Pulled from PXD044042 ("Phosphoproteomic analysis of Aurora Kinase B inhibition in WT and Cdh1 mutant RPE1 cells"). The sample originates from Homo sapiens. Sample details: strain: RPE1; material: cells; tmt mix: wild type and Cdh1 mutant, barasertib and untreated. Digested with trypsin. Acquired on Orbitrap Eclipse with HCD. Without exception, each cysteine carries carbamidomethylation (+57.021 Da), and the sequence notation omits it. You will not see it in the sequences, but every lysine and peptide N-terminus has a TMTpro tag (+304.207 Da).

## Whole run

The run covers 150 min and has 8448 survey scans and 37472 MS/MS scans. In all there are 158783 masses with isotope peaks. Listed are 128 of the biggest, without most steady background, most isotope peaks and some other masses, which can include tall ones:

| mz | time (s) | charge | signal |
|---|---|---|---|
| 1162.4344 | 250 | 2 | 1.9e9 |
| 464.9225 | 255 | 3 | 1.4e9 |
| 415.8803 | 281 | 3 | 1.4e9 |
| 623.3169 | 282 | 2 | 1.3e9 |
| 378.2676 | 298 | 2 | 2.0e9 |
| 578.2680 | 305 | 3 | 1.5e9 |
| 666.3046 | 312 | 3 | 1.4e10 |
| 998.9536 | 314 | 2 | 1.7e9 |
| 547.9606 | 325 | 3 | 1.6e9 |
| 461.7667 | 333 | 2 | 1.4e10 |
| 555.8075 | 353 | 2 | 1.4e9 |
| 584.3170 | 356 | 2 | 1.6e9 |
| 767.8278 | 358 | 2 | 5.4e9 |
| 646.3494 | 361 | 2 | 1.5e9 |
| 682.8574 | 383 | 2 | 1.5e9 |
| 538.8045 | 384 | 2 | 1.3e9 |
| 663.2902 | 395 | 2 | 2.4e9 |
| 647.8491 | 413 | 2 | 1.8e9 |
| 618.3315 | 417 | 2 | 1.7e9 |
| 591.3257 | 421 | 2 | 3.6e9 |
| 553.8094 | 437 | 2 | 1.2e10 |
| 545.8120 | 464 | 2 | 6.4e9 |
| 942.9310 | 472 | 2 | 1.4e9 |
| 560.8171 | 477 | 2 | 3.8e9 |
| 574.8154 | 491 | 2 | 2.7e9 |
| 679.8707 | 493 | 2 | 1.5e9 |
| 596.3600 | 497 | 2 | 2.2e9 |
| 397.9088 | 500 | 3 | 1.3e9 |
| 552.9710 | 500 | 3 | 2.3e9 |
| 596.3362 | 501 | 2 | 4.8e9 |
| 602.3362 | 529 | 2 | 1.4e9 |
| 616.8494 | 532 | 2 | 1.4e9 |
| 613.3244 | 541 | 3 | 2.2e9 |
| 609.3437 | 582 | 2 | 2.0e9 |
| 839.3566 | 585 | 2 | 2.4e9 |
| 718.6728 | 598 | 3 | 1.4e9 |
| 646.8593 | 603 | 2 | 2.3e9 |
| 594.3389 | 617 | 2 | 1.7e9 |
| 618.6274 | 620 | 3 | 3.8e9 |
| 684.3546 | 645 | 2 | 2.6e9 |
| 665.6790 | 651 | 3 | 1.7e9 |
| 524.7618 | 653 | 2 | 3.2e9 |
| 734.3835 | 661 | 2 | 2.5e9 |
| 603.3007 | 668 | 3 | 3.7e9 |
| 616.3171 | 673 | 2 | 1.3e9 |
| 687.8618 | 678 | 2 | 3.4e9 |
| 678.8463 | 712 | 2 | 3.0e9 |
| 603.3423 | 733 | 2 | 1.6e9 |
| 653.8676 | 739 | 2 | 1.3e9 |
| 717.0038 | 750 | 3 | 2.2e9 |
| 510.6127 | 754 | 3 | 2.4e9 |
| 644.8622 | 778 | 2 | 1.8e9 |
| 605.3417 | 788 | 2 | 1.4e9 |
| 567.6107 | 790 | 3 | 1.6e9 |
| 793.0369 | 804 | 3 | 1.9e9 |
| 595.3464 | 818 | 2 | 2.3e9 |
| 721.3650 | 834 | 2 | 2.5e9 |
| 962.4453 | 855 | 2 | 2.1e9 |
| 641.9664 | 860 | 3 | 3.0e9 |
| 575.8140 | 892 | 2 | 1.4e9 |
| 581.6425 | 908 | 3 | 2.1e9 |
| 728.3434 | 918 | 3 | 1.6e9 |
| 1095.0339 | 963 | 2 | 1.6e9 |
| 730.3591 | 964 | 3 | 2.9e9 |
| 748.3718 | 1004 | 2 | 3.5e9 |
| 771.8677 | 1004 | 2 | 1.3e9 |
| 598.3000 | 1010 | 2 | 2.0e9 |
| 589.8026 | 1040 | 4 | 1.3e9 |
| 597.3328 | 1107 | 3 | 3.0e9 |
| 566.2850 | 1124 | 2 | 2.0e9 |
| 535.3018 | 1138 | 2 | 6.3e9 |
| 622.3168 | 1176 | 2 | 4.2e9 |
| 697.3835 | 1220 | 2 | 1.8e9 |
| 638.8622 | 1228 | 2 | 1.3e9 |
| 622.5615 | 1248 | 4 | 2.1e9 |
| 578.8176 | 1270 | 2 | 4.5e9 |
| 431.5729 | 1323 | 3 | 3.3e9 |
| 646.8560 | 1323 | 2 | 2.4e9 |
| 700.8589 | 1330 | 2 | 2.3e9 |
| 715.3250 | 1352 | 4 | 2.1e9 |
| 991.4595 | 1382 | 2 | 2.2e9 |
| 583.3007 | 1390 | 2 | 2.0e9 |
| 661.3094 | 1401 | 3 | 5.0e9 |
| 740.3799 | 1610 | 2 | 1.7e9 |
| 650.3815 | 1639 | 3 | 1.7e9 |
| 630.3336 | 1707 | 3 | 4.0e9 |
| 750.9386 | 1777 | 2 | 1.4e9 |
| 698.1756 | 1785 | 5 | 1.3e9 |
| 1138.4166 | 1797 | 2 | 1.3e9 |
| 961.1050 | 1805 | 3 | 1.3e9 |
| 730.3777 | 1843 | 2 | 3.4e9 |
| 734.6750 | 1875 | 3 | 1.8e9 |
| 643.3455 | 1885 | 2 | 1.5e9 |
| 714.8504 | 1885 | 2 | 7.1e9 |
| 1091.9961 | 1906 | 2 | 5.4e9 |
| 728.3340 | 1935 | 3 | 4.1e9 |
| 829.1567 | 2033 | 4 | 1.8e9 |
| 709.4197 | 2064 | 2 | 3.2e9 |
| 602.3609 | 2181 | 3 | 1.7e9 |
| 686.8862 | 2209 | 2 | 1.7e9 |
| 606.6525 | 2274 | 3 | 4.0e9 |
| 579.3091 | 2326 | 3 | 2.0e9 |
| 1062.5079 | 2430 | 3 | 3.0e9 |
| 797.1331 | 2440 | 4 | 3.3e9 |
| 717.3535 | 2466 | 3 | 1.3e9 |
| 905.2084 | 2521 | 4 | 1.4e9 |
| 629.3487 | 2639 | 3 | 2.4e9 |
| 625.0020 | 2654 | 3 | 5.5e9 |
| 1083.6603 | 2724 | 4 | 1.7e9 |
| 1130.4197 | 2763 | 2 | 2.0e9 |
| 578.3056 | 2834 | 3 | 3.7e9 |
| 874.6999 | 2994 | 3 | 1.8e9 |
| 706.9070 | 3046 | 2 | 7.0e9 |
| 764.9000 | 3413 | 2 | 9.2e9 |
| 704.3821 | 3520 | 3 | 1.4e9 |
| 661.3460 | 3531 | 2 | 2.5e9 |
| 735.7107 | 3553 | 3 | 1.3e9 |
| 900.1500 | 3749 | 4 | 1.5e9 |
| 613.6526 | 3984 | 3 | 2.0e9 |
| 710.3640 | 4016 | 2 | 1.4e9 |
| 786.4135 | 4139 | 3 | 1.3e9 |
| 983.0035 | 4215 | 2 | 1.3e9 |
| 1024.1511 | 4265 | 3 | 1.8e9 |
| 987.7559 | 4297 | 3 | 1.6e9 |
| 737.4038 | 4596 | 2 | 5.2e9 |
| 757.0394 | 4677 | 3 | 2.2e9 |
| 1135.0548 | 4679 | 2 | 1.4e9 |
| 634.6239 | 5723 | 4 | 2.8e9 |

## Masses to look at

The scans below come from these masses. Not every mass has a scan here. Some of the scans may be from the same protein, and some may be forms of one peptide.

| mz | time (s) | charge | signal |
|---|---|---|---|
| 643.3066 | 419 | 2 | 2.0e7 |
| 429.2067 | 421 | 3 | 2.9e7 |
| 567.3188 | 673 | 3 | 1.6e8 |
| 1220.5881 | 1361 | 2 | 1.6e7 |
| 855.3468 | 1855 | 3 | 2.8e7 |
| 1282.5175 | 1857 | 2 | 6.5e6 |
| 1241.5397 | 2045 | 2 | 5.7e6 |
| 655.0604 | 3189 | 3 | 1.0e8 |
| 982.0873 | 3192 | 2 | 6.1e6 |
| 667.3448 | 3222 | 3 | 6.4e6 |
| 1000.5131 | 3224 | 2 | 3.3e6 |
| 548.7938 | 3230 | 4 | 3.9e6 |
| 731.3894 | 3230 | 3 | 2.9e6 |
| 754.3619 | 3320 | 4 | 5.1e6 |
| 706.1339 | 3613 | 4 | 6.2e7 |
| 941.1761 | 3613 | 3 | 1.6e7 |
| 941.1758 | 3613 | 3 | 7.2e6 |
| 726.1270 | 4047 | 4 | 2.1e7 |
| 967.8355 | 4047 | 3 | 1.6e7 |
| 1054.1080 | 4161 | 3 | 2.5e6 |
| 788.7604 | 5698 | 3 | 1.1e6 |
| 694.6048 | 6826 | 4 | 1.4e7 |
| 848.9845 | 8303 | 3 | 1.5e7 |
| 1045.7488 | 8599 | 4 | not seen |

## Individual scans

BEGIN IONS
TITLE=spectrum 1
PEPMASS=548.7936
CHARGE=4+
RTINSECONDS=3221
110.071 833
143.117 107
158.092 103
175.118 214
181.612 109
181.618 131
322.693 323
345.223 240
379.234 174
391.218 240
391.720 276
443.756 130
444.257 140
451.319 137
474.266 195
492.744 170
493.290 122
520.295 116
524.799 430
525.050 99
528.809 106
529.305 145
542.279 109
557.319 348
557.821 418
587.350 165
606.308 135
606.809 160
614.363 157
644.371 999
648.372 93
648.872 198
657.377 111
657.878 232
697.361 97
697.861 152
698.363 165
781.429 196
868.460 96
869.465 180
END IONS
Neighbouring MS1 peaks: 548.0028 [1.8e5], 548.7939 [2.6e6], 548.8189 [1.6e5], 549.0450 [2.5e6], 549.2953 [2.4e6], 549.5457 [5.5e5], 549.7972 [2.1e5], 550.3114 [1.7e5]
Peptide call: RNS[Phospho]IEVAGLSHGLEGLR
How sure: 99%
Protein: Tyrosine-protein phosphatase non-receptor type 21 (PTPN21, Q16825)
Assigned peaks: 110.071 [imm H]; 158.092 [y1-NH3]; 175.118 [y1]; 322.693 [y6++]; 345.223 [y3]; 379.234 [b4-H3PO4++]; 391.218 [y7++]; 443.756 [b5-H3PO4++]; 444.257 [b5-H3PO4++ isotope]; 474.266 [y4]; 492.744 [b5++]; 493.290 [b6-H3PO4++]; 528.809 [b7-H3PO4++]; 542.279 [b6++]; 557.319 [b8-H3PO4++]; 557.821 [b8-H3PO4++ isotope]; 587.350 [y5]; 606.308 [b8++]; 606.809 [b8++ isotope]; 644.371 [y6]; 657.377 [b10-H3PO4++]; 697.361 [b10-H2O++]; 697.861 [b10-H2O++ isotope]; 698.363 [b10-H2O++ 2nd isotope]; 781.429 [y7]; 868.460 [y8]

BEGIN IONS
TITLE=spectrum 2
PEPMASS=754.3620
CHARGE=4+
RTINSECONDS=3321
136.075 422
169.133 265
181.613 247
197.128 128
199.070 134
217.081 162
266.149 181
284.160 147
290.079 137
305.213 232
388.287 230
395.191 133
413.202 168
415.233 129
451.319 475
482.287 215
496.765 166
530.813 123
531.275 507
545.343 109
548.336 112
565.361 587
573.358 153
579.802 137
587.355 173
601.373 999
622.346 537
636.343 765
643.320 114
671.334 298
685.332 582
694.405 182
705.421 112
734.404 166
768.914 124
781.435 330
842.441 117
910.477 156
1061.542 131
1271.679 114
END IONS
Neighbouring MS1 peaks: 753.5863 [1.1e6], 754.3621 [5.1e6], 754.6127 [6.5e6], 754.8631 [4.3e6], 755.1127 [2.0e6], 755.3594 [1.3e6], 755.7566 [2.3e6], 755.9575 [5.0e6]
Peptide call: RAS[Phospho]PPVS[Phospho]PIPVSEYCESENK
How sure: 99%
Protein: Centrosomal protein kizuna (KIZ, Q2M2Z5)
Assigned peaks: 136.075 [imm Y]; 169.133 [int PV-CO]; 197.128 [int PV]; 199.070 [int SE-H2O]; 217.081 [int SE]; 266.149 [int PVS-H2O]; 284.160 [int PVS]; 290.079 [int CE]; 305.213 [whole tag]; 413.202 [int PVSE]; 451.319 [y1]; 496.765 [b6++]; 531.275 [b7-H3PO4++]; 548.336 [y2-NH3]; 565.361 [y2]; 579.802 [b8-H3PO4++]; 601.373 [b3-H3PO4]; 636.343 [b9-H3PO4++]; 685.332 [b9++]; 694.405 [y3]; 734.404 [b11-H3PO4++]; 781.435 [y4]; 842.441 [b13-H3PO4++]; 910.477 [y5]; 1061.542 [b7-H3PO4]; 1271.679 [b9-H3PO4]

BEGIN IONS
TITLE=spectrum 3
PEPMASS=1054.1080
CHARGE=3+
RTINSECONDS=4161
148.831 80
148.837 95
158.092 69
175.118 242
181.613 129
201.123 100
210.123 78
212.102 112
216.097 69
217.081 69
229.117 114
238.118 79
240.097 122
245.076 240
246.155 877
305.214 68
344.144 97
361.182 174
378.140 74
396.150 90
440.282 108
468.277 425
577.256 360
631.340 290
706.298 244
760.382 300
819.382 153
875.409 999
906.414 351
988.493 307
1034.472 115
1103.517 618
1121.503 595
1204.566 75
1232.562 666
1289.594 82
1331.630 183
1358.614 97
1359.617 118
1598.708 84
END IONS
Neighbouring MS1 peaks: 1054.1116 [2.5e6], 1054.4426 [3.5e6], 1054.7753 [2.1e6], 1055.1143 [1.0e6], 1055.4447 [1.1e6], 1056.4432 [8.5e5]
Peptide call: YYEDLDEVSSTS[Phospho]S[Phospho]VSQSLESEDAR
How sure: 25%
Other possibilities: YYEDLDEVSS[Phospho]TSS[Phospho]VSQSLESEDAR [20%]; YYEDLDEVS[Phospho]STSS[Phospho]VSQSLESEDAR [15%]; YYEDLDEVSST[Phospho]SS[Phospho]VSQSLESEDAR [10%]
These differ only in where the modification sits.
Protein: Nuclear pore complex protein Nup214 (NUP214, P35658), if the peptide is right
Assigned peaks for the first candidate: 158.092 [y1-NH3]; 175.118 [y1]; 201.123 [int SL]; 216.097 [int SQ]; 217.081 [int ES]; 229.117 [int DL]; 245.076 [int ED]; 246.155 [y2]; 305.214 [whole tag]; 344.144 [int DLD]; 361.182 [y3]; 440.282 [a1]; 468.277 [b1]; 577.256 [y5]; 631.340 [b2]; 706.298 [y6]; 760.382 [b3]; 819.382 [y7]; 875.409 [b4]; 906.414 [y8]; 988.493 [b5]; 1034.472 [y9]; 1103.517 [b6]; 1121.503 [y10]; 1204.566 [a7]; 1232.562 [b7]; 1289.594 [y12-H3PO4]; 1331.630 [b8]

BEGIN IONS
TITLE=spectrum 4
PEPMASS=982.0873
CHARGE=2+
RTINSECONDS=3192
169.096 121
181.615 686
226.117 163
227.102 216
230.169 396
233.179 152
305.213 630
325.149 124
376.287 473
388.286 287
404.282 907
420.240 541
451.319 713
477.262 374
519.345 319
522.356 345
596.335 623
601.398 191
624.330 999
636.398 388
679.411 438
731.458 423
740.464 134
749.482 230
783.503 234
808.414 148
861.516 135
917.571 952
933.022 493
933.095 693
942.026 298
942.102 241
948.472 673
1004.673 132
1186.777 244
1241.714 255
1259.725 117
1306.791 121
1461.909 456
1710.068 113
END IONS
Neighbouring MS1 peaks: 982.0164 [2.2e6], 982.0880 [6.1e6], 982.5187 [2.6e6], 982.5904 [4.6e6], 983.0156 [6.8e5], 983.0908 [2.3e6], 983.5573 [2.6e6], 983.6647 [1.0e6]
Peptide call: VPAKLS[Phospho]PMK
How sure: 99%
Protein: Nuclear pore complex protein Nup214 (NUP214, P35658)
Assigned peaks: 305.213 [whole tag]; 376.287 [a1]; 404.282 [b1]; 451.319 [y1]; 601.398 [int PAK]; 679.411 [y3]; 731.458 [y8-H3PO4++]; 861.516 [y5-H3PO4]; 933.095 [precursor-H3PO4++]; 1004.673 [b4]; 1186.777 [b6-H3PO4]; 1461.909 [y8-H3PO4]

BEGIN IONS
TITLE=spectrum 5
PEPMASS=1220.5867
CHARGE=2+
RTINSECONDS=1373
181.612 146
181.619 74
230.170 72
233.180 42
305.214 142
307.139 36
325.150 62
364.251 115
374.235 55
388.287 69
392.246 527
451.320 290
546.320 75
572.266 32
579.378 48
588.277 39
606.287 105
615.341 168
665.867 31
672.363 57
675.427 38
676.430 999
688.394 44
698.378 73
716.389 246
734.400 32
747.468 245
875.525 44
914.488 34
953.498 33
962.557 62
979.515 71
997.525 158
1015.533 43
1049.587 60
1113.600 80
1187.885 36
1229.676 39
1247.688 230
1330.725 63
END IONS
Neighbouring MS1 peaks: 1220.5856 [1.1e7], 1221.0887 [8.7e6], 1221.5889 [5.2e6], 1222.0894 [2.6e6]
Peptide call: SPGSTPT[Phospho]T[Phospho]PTSSQAPQK
How sure: 40%
Other possibilities: SPGS[Phospho]TPTT[Phospho]PTSSQAPQK [30%]; SPGST[Phospho]PTT[Phospho]PTSSQAPQK [25%]
These differ only in where the modification sits.
Protein: Nuclear pore complex protein Nup214 (NUP214, P35658)
Assigned peaks for the first candidate: 305.214 [whole tag]; 364.251 [a1]; 392.246 [b1]; 451.320 [y1]; 546.320 [b3]; 572.266 [int PTSSQA]; 579.378 [y2]; 615.341 [b4-H2O]; 665.867 [y10-H3PO4++]; 676.430 [y3]; 716.389 [b5-H2O]; 734.400 [b5]; 747.468 [y4]; 875.525 [y5]; 914.488 [b7-H3PO4]; 962.557 [y6]; 1049.587 [y7]; 1229.676 [y9-H2O]; 1247.688 [y9]; 1330.725 [y10-H3PO4]

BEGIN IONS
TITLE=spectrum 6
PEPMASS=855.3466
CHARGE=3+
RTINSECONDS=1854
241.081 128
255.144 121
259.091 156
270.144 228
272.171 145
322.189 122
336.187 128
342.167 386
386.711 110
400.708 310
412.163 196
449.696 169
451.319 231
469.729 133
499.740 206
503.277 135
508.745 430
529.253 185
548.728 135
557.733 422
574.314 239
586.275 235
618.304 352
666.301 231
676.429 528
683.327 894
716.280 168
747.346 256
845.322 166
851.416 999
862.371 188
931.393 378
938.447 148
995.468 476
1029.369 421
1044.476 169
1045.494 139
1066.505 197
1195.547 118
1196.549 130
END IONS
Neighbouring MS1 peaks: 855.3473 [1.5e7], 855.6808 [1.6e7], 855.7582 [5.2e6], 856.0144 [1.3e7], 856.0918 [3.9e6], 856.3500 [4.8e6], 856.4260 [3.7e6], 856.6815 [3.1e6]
Peptide call: S[Phospho]EDEDS[Phospho]LEEAGSPAPGPCPR
How sure: 99%
Protein: Kelch domain-containing protein 4 (KLHDC4, Q8TBB5)
Assigned peaks: 241.081 [int EE-H2O]; 255.144 [y2-NH3]; 259.091 [int EE]; 272.171 [y2]; 342.167 [y6++]; 412.163 [int PGPC]; 469.729 [y9++]; 503.277 [b2-H3PO4]; 529.253 [y4]; 586.275 [y5]; 618.304 [b3-H3PO4]; 666.301 [y6-NH3]; 683.327 [y6]; 716.280 [b3]; 747.346 [b4-H3PO4]; 845.322 [b4]; 851.416 [y8]; 862.371 [b5-H3PO4]; 938.447 [y9]; 995.468 [y10]; 1029.369 [b6-H3PO4]; 1066.505 [y11]; 1195.547 [y12]; 1196.549 [y12 isotope]

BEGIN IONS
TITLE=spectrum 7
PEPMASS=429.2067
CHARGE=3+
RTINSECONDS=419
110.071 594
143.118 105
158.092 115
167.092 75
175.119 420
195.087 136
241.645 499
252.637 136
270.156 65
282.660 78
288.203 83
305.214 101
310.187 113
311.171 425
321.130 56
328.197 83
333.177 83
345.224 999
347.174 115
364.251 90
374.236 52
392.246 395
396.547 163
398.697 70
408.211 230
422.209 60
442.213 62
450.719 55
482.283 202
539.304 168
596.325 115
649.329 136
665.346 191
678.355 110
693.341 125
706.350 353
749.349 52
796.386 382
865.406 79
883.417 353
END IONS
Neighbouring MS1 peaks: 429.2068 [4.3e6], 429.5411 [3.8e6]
Peptide call: SMS[Phospho]GGHGLR
How sure: 99%
Protein: Tuberin (TSC2, P49815)
Assigned peaks: 110.071 [imm H]; 158.092 [y1-NH3]; 167.092 [int GH-CO]; 175.119 [y1]; 195.087 [int GH]; 241.645 [y4++]; 270.156 [y5++]; 288.203 [y2]; 305.214 [whole tag]; 328.197 [y3-NH3]; 333.177 [y7-H3PO4++]; 345.224 [y3]; 364.251 [a1]; 392.246 [b1]; 396.547 [precursor-H3PO4+++]; 398.697 [y8-H3PO4++]; 422.209 [b6-H3PO4++]; 450.719 [b7-H3PO4++]; 482.283 [y4]; 539.304 [y5]; 596.325 [y6]; 649.329 [b4-H3PO4]; 665.346 [y7-H3PO4]; 706.350 [b5-H3PO4]; 796.386 [y8-H3PO4]

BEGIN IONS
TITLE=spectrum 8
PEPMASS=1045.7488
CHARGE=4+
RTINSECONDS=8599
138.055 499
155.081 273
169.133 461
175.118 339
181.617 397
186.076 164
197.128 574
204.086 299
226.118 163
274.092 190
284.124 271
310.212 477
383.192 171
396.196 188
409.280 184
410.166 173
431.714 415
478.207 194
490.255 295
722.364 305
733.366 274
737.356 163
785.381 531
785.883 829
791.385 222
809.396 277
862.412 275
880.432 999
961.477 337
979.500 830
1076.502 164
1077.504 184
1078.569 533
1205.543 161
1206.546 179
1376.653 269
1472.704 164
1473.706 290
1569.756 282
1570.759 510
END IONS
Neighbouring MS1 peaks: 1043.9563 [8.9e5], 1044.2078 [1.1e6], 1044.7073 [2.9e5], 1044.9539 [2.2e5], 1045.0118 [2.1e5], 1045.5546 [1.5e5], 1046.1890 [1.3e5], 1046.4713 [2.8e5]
Peptide call: SNTDSAVVMEEGS[Phospho]PGEVPVLVEPPGLEDVEAALGMDR
How sure: 90%
Protein: a variant or close relative of Tuberin (TSC2, P49815)
Assigned peaks: 155.081 [int PG]; 169.133 [int VP-CO]; 175.118 [y1]; 197.128 [int VP]; 284.124 [int PGE]; 310.212 [int PVL]; 383.192 [int PGEV]; 409.280 [int VPVL]; 478.207 [y4]; 722.364 [b4]; 733.366 [y7]; 785.381 [y15++]; 785.883 [y15++ isotope]; 791.385 [b5-H2O]; 809.396 [b5]; 862.412 [y8]; 880.432 [b6]; 961.477 [y9]; 979.500 [b7]; 1076.502 [y10]; 1077.504 [y10 isotope]; 1078.569 [b8]; 1205.543 [y11]; 1206.546 [y11 isotope]; 1472.704 [y14]; 1473.706 [y14 isotope]; 1569.756 [y15]; 1570.759 [y15 isotope]

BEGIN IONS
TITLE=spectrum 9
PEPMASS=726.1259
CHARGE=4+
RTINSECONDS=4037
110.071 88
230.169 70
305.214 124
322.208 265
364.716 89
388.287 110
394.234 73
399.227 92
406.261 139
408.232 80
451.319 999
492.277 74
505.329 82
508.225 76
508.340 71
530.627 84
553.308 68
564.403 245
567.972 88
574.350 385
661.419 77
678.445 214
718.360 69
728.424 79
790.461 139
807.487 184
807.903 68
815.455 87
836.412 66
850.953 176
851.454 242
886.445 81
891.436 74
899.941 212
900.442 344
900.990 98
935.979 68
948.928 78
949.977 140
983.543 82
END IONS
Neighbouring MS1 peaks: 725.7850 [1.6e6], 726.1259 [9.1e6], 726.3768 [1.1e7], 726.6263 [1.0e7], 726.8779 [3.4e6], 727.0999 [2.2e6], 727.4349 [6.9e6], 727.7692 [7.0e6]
Peptide call: TVS[Phospho]PGSVS[Phospho]PIHGQGQVVENLK
How sure: 99%
Protein: Intersectin-2 (ITSN2, Q9NZM3)
Assigned peaks: 110.071 [imm H]; 305.214 [whole tag]; 406.261 [b1]; 451.319 [y1]; 505.329 [b2]; 564.403 [y2]; 574.350 [b3-H3PO4]; 661.419 [y3-NH3]; 678.445 [y3]; 728.424 [b5-H3PO4]; 790.461 [y4-NH3]; 807.487 [y4]; 815.455 [b6-H3PO4]; 899.941 [b15-H3PO4++]; 900.442 [b15-H3PO4++ isotope]; 948.928 [b15++]

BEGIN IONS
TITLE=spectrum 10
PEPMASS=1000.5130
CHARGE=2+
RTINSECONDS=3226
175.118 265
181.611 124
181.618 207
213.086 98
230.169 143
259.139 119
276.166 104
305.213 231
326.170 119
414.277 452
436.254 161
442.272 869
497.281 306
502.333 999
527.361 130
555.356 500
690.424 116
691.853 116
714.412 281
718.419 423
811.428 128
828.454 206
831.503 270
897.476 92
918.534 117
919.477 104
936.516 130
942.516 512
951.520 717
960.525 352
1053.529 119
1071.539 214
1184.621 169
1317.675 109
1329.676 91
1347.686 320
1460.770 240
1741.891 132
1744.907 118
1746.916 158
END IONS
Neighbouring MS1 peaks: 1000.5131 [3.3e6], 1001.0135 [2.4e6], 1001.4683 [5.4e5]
Peptide call: HLYISSS[Phospho]NPDLITR
How sure: 95%
Protein: Tyrosine-protein phosphatase non-receptor type 21 (PTPN21, Q16825)
Assigned peaks: 175.118 [y1]; 213.086 [int PD]; 259.139 [y2-NH3]; 276.166 [y2]; 305.213 [whole tag]; 326.170 [int PDL]; 414.277 [a1]; 442.272 [b1]; 502.333 [y4]; 527.361 [a2]; 555.356 [b2]; 690.424 [a3]; 714.412 [y6]; 718.419 [b3]; 811.428 [y7-NH3]; 828.454 [y7]; 831.503 [b4]; 897.476 [y8-H3PO4]; 918.534 [b5]; 951.520 [precursor-H3PO4++]; 1071.539 [y10-H3PO4]; 1184.621 [y11-H3PO4]; 1347.686 [y12-H3PO4]; 1460.770 [y13-H3PO4]

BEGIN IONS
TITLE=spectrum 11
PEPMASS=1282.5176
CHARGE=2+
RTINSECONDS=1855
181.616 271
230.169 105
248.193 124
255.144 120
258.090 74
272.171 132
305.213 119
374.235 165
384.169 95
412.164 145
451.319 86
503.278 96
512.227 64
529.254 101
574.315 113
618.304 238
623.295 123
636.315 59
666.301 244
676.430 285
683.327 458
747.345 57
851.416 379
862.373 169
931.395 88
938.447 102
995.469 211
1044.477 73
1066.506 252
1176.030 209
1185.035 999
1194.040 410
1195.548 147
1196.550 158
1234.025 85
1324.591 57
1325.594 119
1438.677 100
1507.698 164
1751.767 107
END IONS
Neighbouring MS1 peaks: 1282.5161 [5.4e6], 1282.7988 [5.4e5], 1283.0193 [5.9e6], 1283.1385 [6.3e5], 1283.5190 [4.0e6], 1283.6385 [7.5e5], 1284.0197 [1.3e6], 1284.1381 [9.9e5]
Same neutral mass as scan 6, at another charge and at about the same time. Shared peaks include scan 6's y2, y4, y6, y8, y9, y10, y11 and y12.
Peptide call: S[Phospho]EDEDS[Phospho]LEEAGSPAPGPCPR
How sure: 99%
Protein: Kelch domain-containing protein 4 (KLHDC4, Q8TBB5)
Assigned peaks: 255.144 [y2-NH3]; 272.171 [y2]; 305.213 [whole tag]; 412.164 [int PGPC]; 503.278 [b2-H3PO4]; 512.227 [y4-NH3]; 529.254 [y4]; 618.304 [b3-H3PO4]; 666.301 [y6-NH3]; 683.327 [y6]; 747.345 [b4-H3PO4]; 851.416 [y8]; 862.373 [b5-H3PO4]; 938.447 [y9]; 995.469 [y10]; 1066.506 [y11]; 1195.548 [y12]; 1196.550 [y12 isotope]; 1324.591 [y13]

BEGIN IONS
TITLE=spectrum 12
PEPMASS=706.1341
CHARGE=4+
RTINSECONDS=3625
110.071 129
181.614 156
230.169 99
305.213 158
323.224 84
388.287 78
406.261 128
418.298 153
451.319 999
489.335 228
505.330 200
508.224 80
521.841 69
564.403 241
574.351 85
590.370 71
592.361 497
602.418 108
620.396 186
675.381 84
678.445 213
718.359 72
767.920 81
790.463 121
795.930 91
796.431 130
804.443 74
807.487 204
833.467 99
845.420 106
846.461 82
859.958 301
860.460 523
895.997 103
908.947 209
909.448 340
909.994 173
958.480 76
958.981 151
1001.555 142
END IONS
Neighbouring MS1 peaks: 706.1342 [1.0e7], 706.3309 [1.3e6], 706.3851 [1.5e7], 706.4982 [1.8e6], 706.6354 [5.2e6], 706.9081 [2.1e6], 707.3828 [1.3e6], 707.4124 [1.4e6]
Compared with scan 9, this peptide measures about 79.97 Da lighter. Recurring here: scan 9's b1, b2, y1, y2, y3 and y4. Moved by the same mass, divided by the ion's charge: that scan's b15++ to 908.947.
Peptide call: TVSPGSVS[Phospho]PIHGQGQVVENLK
How sure: 98%
Protein: Intersectin-2 (ITSN2, Q9NZM3)
Assigned peaks: 110.071 [imm H]; 305.213 [whole tag]; 406.261 [b1]; 451.319 [y1]; 505.330 [b2]; 564.403 [y2]; 574.351 [b3-H2O]; 592.361 [b3]; 678.445 [y3]; 790.463 [y4-NH3]; 795.930 [b14-H3PO4++]; 796.431 [b14-H3PO4++ isotope]; 807.487 [y4]; 833.467 [b6]; 859.958 [b15-H3PO4++]; 860.460 [b15-H3PO4++ isotope]; 908.947 [b15++]; 909.448 [b15++ isotope]; 958.480 [b16++]; 958.981 [b16++ isotope]; 1001.555 [b8-H3PO4]

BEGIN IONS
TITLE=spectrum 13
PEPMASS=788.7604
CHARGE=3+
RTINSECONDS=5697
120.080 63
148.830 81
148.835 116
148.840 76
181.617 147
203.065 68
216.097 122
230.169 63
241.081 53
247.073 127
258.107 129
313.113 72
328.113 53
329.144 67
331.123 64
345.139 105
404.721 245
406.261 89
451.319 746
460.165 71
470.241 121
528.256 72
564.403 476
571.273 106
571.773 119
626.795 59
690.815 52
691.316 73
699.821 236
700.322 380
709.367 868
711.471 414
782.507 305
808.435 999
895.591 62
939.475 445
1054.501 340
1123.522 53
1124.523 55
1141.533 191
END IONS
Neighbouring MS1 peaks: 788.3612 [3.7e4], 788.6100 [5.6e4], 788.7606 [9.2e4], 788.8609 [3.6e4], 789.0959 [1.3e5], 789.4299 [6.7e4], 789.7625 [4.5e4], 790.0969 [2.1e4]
Peptide call: TSTDVMDSQEALAFLK
How sure: 99%
Protein: Schlafen family member 5 (SLFN5, Q08AF3)
Assigned peaks: 120.080 [imm F]; 203.065 [int DS]; 216.097 [int SQ]; 247.073 [int MD]; 258.107 [int QE]; 313.113 [int DSQ-H2O]; 329.144 [int QEA]; 331.123 [int DSQ]; 345.139 [int SQE]; 406.261 [b1]; 451.319 [y1]; 460.165 [int DSQE]; 564.403 [y2]; 709.367 [b4]; 711.471 [y3]; 782.507 [y4]; 808.435 [b5]; 895.591 [y5]; 939.475 [b6]; 1054.501 [b7]; 1123.522 [b8-H2O]; 1124.523 [b8-H2O isotope]; 1141.533 [b8]

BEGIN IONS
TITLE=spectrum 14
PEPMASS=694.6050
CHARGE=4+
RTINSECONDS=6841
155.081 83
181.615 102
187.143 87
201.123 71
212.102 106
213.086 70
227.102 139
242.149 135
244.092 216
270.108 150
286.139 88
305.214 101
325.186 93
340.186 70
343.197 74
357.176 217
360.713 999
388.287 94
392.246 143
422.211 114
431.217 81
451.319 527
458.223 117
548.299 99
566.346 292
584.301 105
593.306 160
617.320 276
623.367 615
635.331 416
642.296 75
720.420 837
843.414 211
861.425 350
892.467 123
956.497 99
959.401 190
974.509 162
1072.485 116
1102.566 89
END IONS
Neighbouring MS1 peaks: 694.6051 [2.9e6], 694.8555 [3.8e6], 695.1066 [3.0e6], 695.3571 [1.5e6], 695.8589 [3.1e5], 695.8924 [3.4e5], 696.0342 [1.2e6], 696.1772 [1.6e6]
Peptide call: SSSS[Phospho]PELQTLQDILGDPGDK
How sure: 50%
Other possibilities: SSS[Phospho]SPELQTLQDILGDPGDK [30%]; SS[Phospho]SSPELQTLQDILGDPGDK [15%]
These differ only in where the modification sits.
Protein: Tuberin (TSC2, P49815)
Assigned peaks for the first candidate: 155.081 [int PG]; 213.086 [int DP]; 227.102 [int PE]; 242.149 [int LQ]; 244.092 [int QD]; 270.108 [int GDP]; 286.139 [int LGD]; 305.214 [whole tag]; 325.186 [int LQT-H2O]; 340.186 [int PEL]; 343.197 [int LQT]; 357.176 [int LQD]; 360.713 [y4++]; 392.246 [b1]; 451.319 [y1]; 458.223 [int TLQD]; 548.299 [b3-H2O]; 566.346 [y2]; 623.367 [y3]; 635.331 [b4-H3PO4]; 720.420 [y4]; 861.425 [b6-H3PO4]; 892.467 [y6]; 959.401 [b6]; 974.509 [b7-H3PO4]; 1072.485 [b7]; 1102.566 [b8-H3PO4]

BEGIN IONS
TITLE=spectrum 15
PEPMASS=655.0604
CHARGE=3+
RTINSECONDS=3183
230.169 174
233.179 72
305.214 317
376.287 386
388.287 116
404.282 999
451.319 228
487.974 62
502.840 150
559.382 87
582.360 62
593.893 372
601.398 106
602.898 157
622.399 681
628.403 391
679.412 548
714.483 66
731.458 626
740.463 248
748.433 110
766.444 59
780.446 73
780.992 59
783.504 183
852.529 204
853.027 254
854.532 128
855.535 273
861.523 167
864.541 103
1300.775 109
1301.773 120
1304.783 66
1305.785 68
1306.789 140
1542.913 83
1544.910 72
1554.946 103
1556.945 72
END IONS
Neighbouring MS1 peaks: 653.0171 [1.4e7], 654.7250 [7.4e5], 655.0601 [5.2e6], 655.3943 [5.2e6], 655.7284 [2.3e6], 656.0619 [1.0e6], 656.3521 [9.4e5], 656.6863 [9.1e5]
The same neutral mass as scan 4, at another charge and at about the same time. Shared peaks include scan 4's b1, y1 and y3.
Peptide call: VPAKLS[Phospho]PMK
How sure: 99%
Protein: Nuclear pore complex protein Nup214 (NUP214, P35658)
Assigned peaks: 305.214 [whole tag]; 376.287 [a1]; 404.282 [b1]; 451.319 [y1]; 502.840 [b4++]; 559.382 [b5++]; 582.360 [y2]; 593.893 [b6-H3PO4++]; 601.398 [int PAK]; 622.399 [precursor-H3PO4+++]; 679.412 [y3]; 714.483 [int PAKL]; 731.458 [y8-H3PO4++]; 748.433 [y4-H3PO4]; 780.446 [y8++]; 861.523 [y5-H3PO4]

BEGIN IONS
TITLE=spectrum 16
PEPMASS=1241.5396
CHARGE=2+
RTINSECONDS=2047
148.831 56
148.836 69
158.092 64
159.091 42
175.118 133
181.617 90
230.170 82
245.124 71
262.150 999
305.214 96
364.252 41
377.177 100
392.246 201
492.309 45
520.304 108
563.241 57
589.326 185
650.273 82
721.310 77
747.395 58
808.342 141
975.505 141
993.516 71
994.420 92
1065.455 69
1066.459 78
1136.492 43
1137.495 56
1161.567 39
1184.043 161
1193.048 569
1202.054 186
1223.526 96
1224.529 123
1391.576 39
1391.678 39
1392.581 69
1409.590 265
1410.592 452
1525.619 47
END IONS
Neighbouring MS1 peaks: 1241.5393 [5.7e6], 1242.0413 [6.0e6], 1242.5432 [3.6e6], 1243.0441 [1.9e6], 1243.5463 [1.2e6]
Peptide call: SQS[Phospho]GTLDGESAAWSASGEDSR
How sure: 80%
Other possibilities: SQSGT[Phospho]LDGESAAWSASGEDSR [20%]
These differ only in where the modification sits.
Protein: Tuberin (TSC2, P49815)
Assigned peaks for the first candidate: 158.092 [y1-NH3]; 159.091 [imm W]; 175.118 [y1]; 245.124 [y2-NH3]; 262.150 [y2]; 305.214 [whole tag]; 364.252 [a1]; 377.177 [y3]; 392.246 [b1]; 492.309 [a2]; 520.304 [b2]; 563.241 [y5]; 589.326 [b3-H3PO4]; 650.273 [y6]; 721.310 [y7]; 747.395 [b5-H3PO4]; 808.342 [y8]; 975.505 [b7-H3PO4]; 994.420 [y9]; 1065.455 [y10]; 1066.459 [y10 isotope]; 1136.492 [y11]; 1137.495 [y11 isotope]; 1161.567 [b9-H3PO4]; 1223.526 [y12]; 1224.529 [y12 isotope]; 1391.576 [y14-H2O]; 1409.590 [y14]; 1410.592 [y14 isotope]

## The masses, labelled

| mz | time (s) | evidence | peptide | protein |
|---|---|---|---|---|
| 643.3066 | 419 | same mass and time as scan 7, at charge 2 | SMS[Phospho]GGHGLR | TSC2 |
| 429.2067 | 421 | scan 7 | SMS[Phospho]GGHGLR | TSC2 |
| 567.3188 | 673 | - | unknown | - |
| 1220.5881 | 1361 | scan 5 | SPGSTPT[Phospho]T[Phospho]PTSSQAPQK (site uncertain) | NUP214 |
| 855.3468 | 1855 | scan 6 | S[Phospho]EDEDS[Phospho]LEEAGSPAPGPCPR | KLHDC4 |
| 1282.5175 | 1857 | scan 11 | S[Phospho]EDEDS[Phospho]LEEAGSPAPGPCPR | KLHDC4 |
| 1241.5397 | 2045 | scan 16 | SQS[Phospho]GTLDGESAAWSASGEDSR (site uncertain) | TSC2 |
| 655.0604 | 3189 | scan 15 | VPAKLS[Phospho]PMK | NUP214 |
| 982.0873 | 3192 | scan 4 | VPAKLS[Phospho]PMK | NUP214 |
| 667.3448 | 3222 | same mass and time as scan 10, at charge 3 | HLYISSS[Phospho]NPDLITR | PTPN21 |
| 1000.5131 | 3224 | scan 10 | HLYISSS[Phospho]NPDLITR | PTPN21 |
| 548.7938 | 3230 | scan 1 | RNS[Phospho]IEVAGLSHGLEGLR | PTPN21 |
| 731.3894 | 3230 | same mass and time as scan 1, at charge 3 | RNS[Phospho]IEVAGLSHGLEGLR | PTPN21 |
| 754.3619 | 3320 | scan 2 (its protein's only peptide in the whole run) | RAS[Phospho]PPVS[Phospho]PIPVSEYCESENK | KIZ (rests on one peptide) |
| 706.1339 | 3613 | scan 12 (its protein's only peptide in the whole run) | TVSPGSVS[Phospho]PIHGQGQVVENLK | ITSN2 (rests on one peptide) |
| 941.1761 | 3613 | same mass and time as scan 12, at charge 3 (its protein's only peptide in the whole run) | TVSPGSVS[Phospho]PIHGQGQVVENLK | ITSN2 (rests on one peptide) |
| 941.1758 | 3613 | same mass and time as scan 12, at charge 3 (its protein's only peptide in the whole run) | TVSPGSVS[Phospho]PIHGQGQVVENLK | ITSN2 (rests on one peptide) |
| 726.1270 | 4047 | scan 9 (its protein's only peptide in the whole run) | TVS[Phospho]PGSVS[Phospho]PIHGQGQVVENLK | ITSN2 (rests on one peptide) |
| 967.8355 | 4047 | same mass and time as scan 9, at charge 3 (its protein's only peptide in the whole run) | TVS[Phospho]PGSVS[Phospho]PIHGQGQVVENLK | ITSN2 (rests on one peptide) |
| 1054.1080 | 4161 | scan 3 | YYEDLDEVSSTS[Phospho]S[Phospho]VSQSLESEDAR (only a guess) | NUP214, if the peptide is right |
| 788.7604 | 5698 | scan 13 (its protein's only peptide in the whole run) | TSTDVMDSQEALAFLK | SLFN5 (rests on one peptide) |
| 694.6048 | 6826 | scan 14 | SSSS[Phospho]PELQTLQDILGDPGDK (site uncertain) | TSC2 |
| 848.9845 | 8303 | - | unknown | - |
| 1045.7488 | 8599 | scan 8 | SNTDSAVVMEEGS[Phospho]PGEVPVLVEPPGLEDVEAALGMDR | a variant or close relative of TSC2 |

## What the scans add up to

- Scans 1 and 10: 2 peptides of Tyrosine-protein phosphatase non-receptor type 21 (PTPN21, Q16825). These scans cover residues 584-597 and 635-651 of its 1174 residues.
- Scans 4, 5 and 15: 2 peptides of Nuclear pore complex protein Nup214 (NUP214, P35658). These scans cover residues 430-446 and 935-943 of its 2090 residues. Scan 3 may belong here too.
- Scans 7, 8, 14 and 16: 4 peptides of Tuberin (TSC2, P49815) or of its close relatives.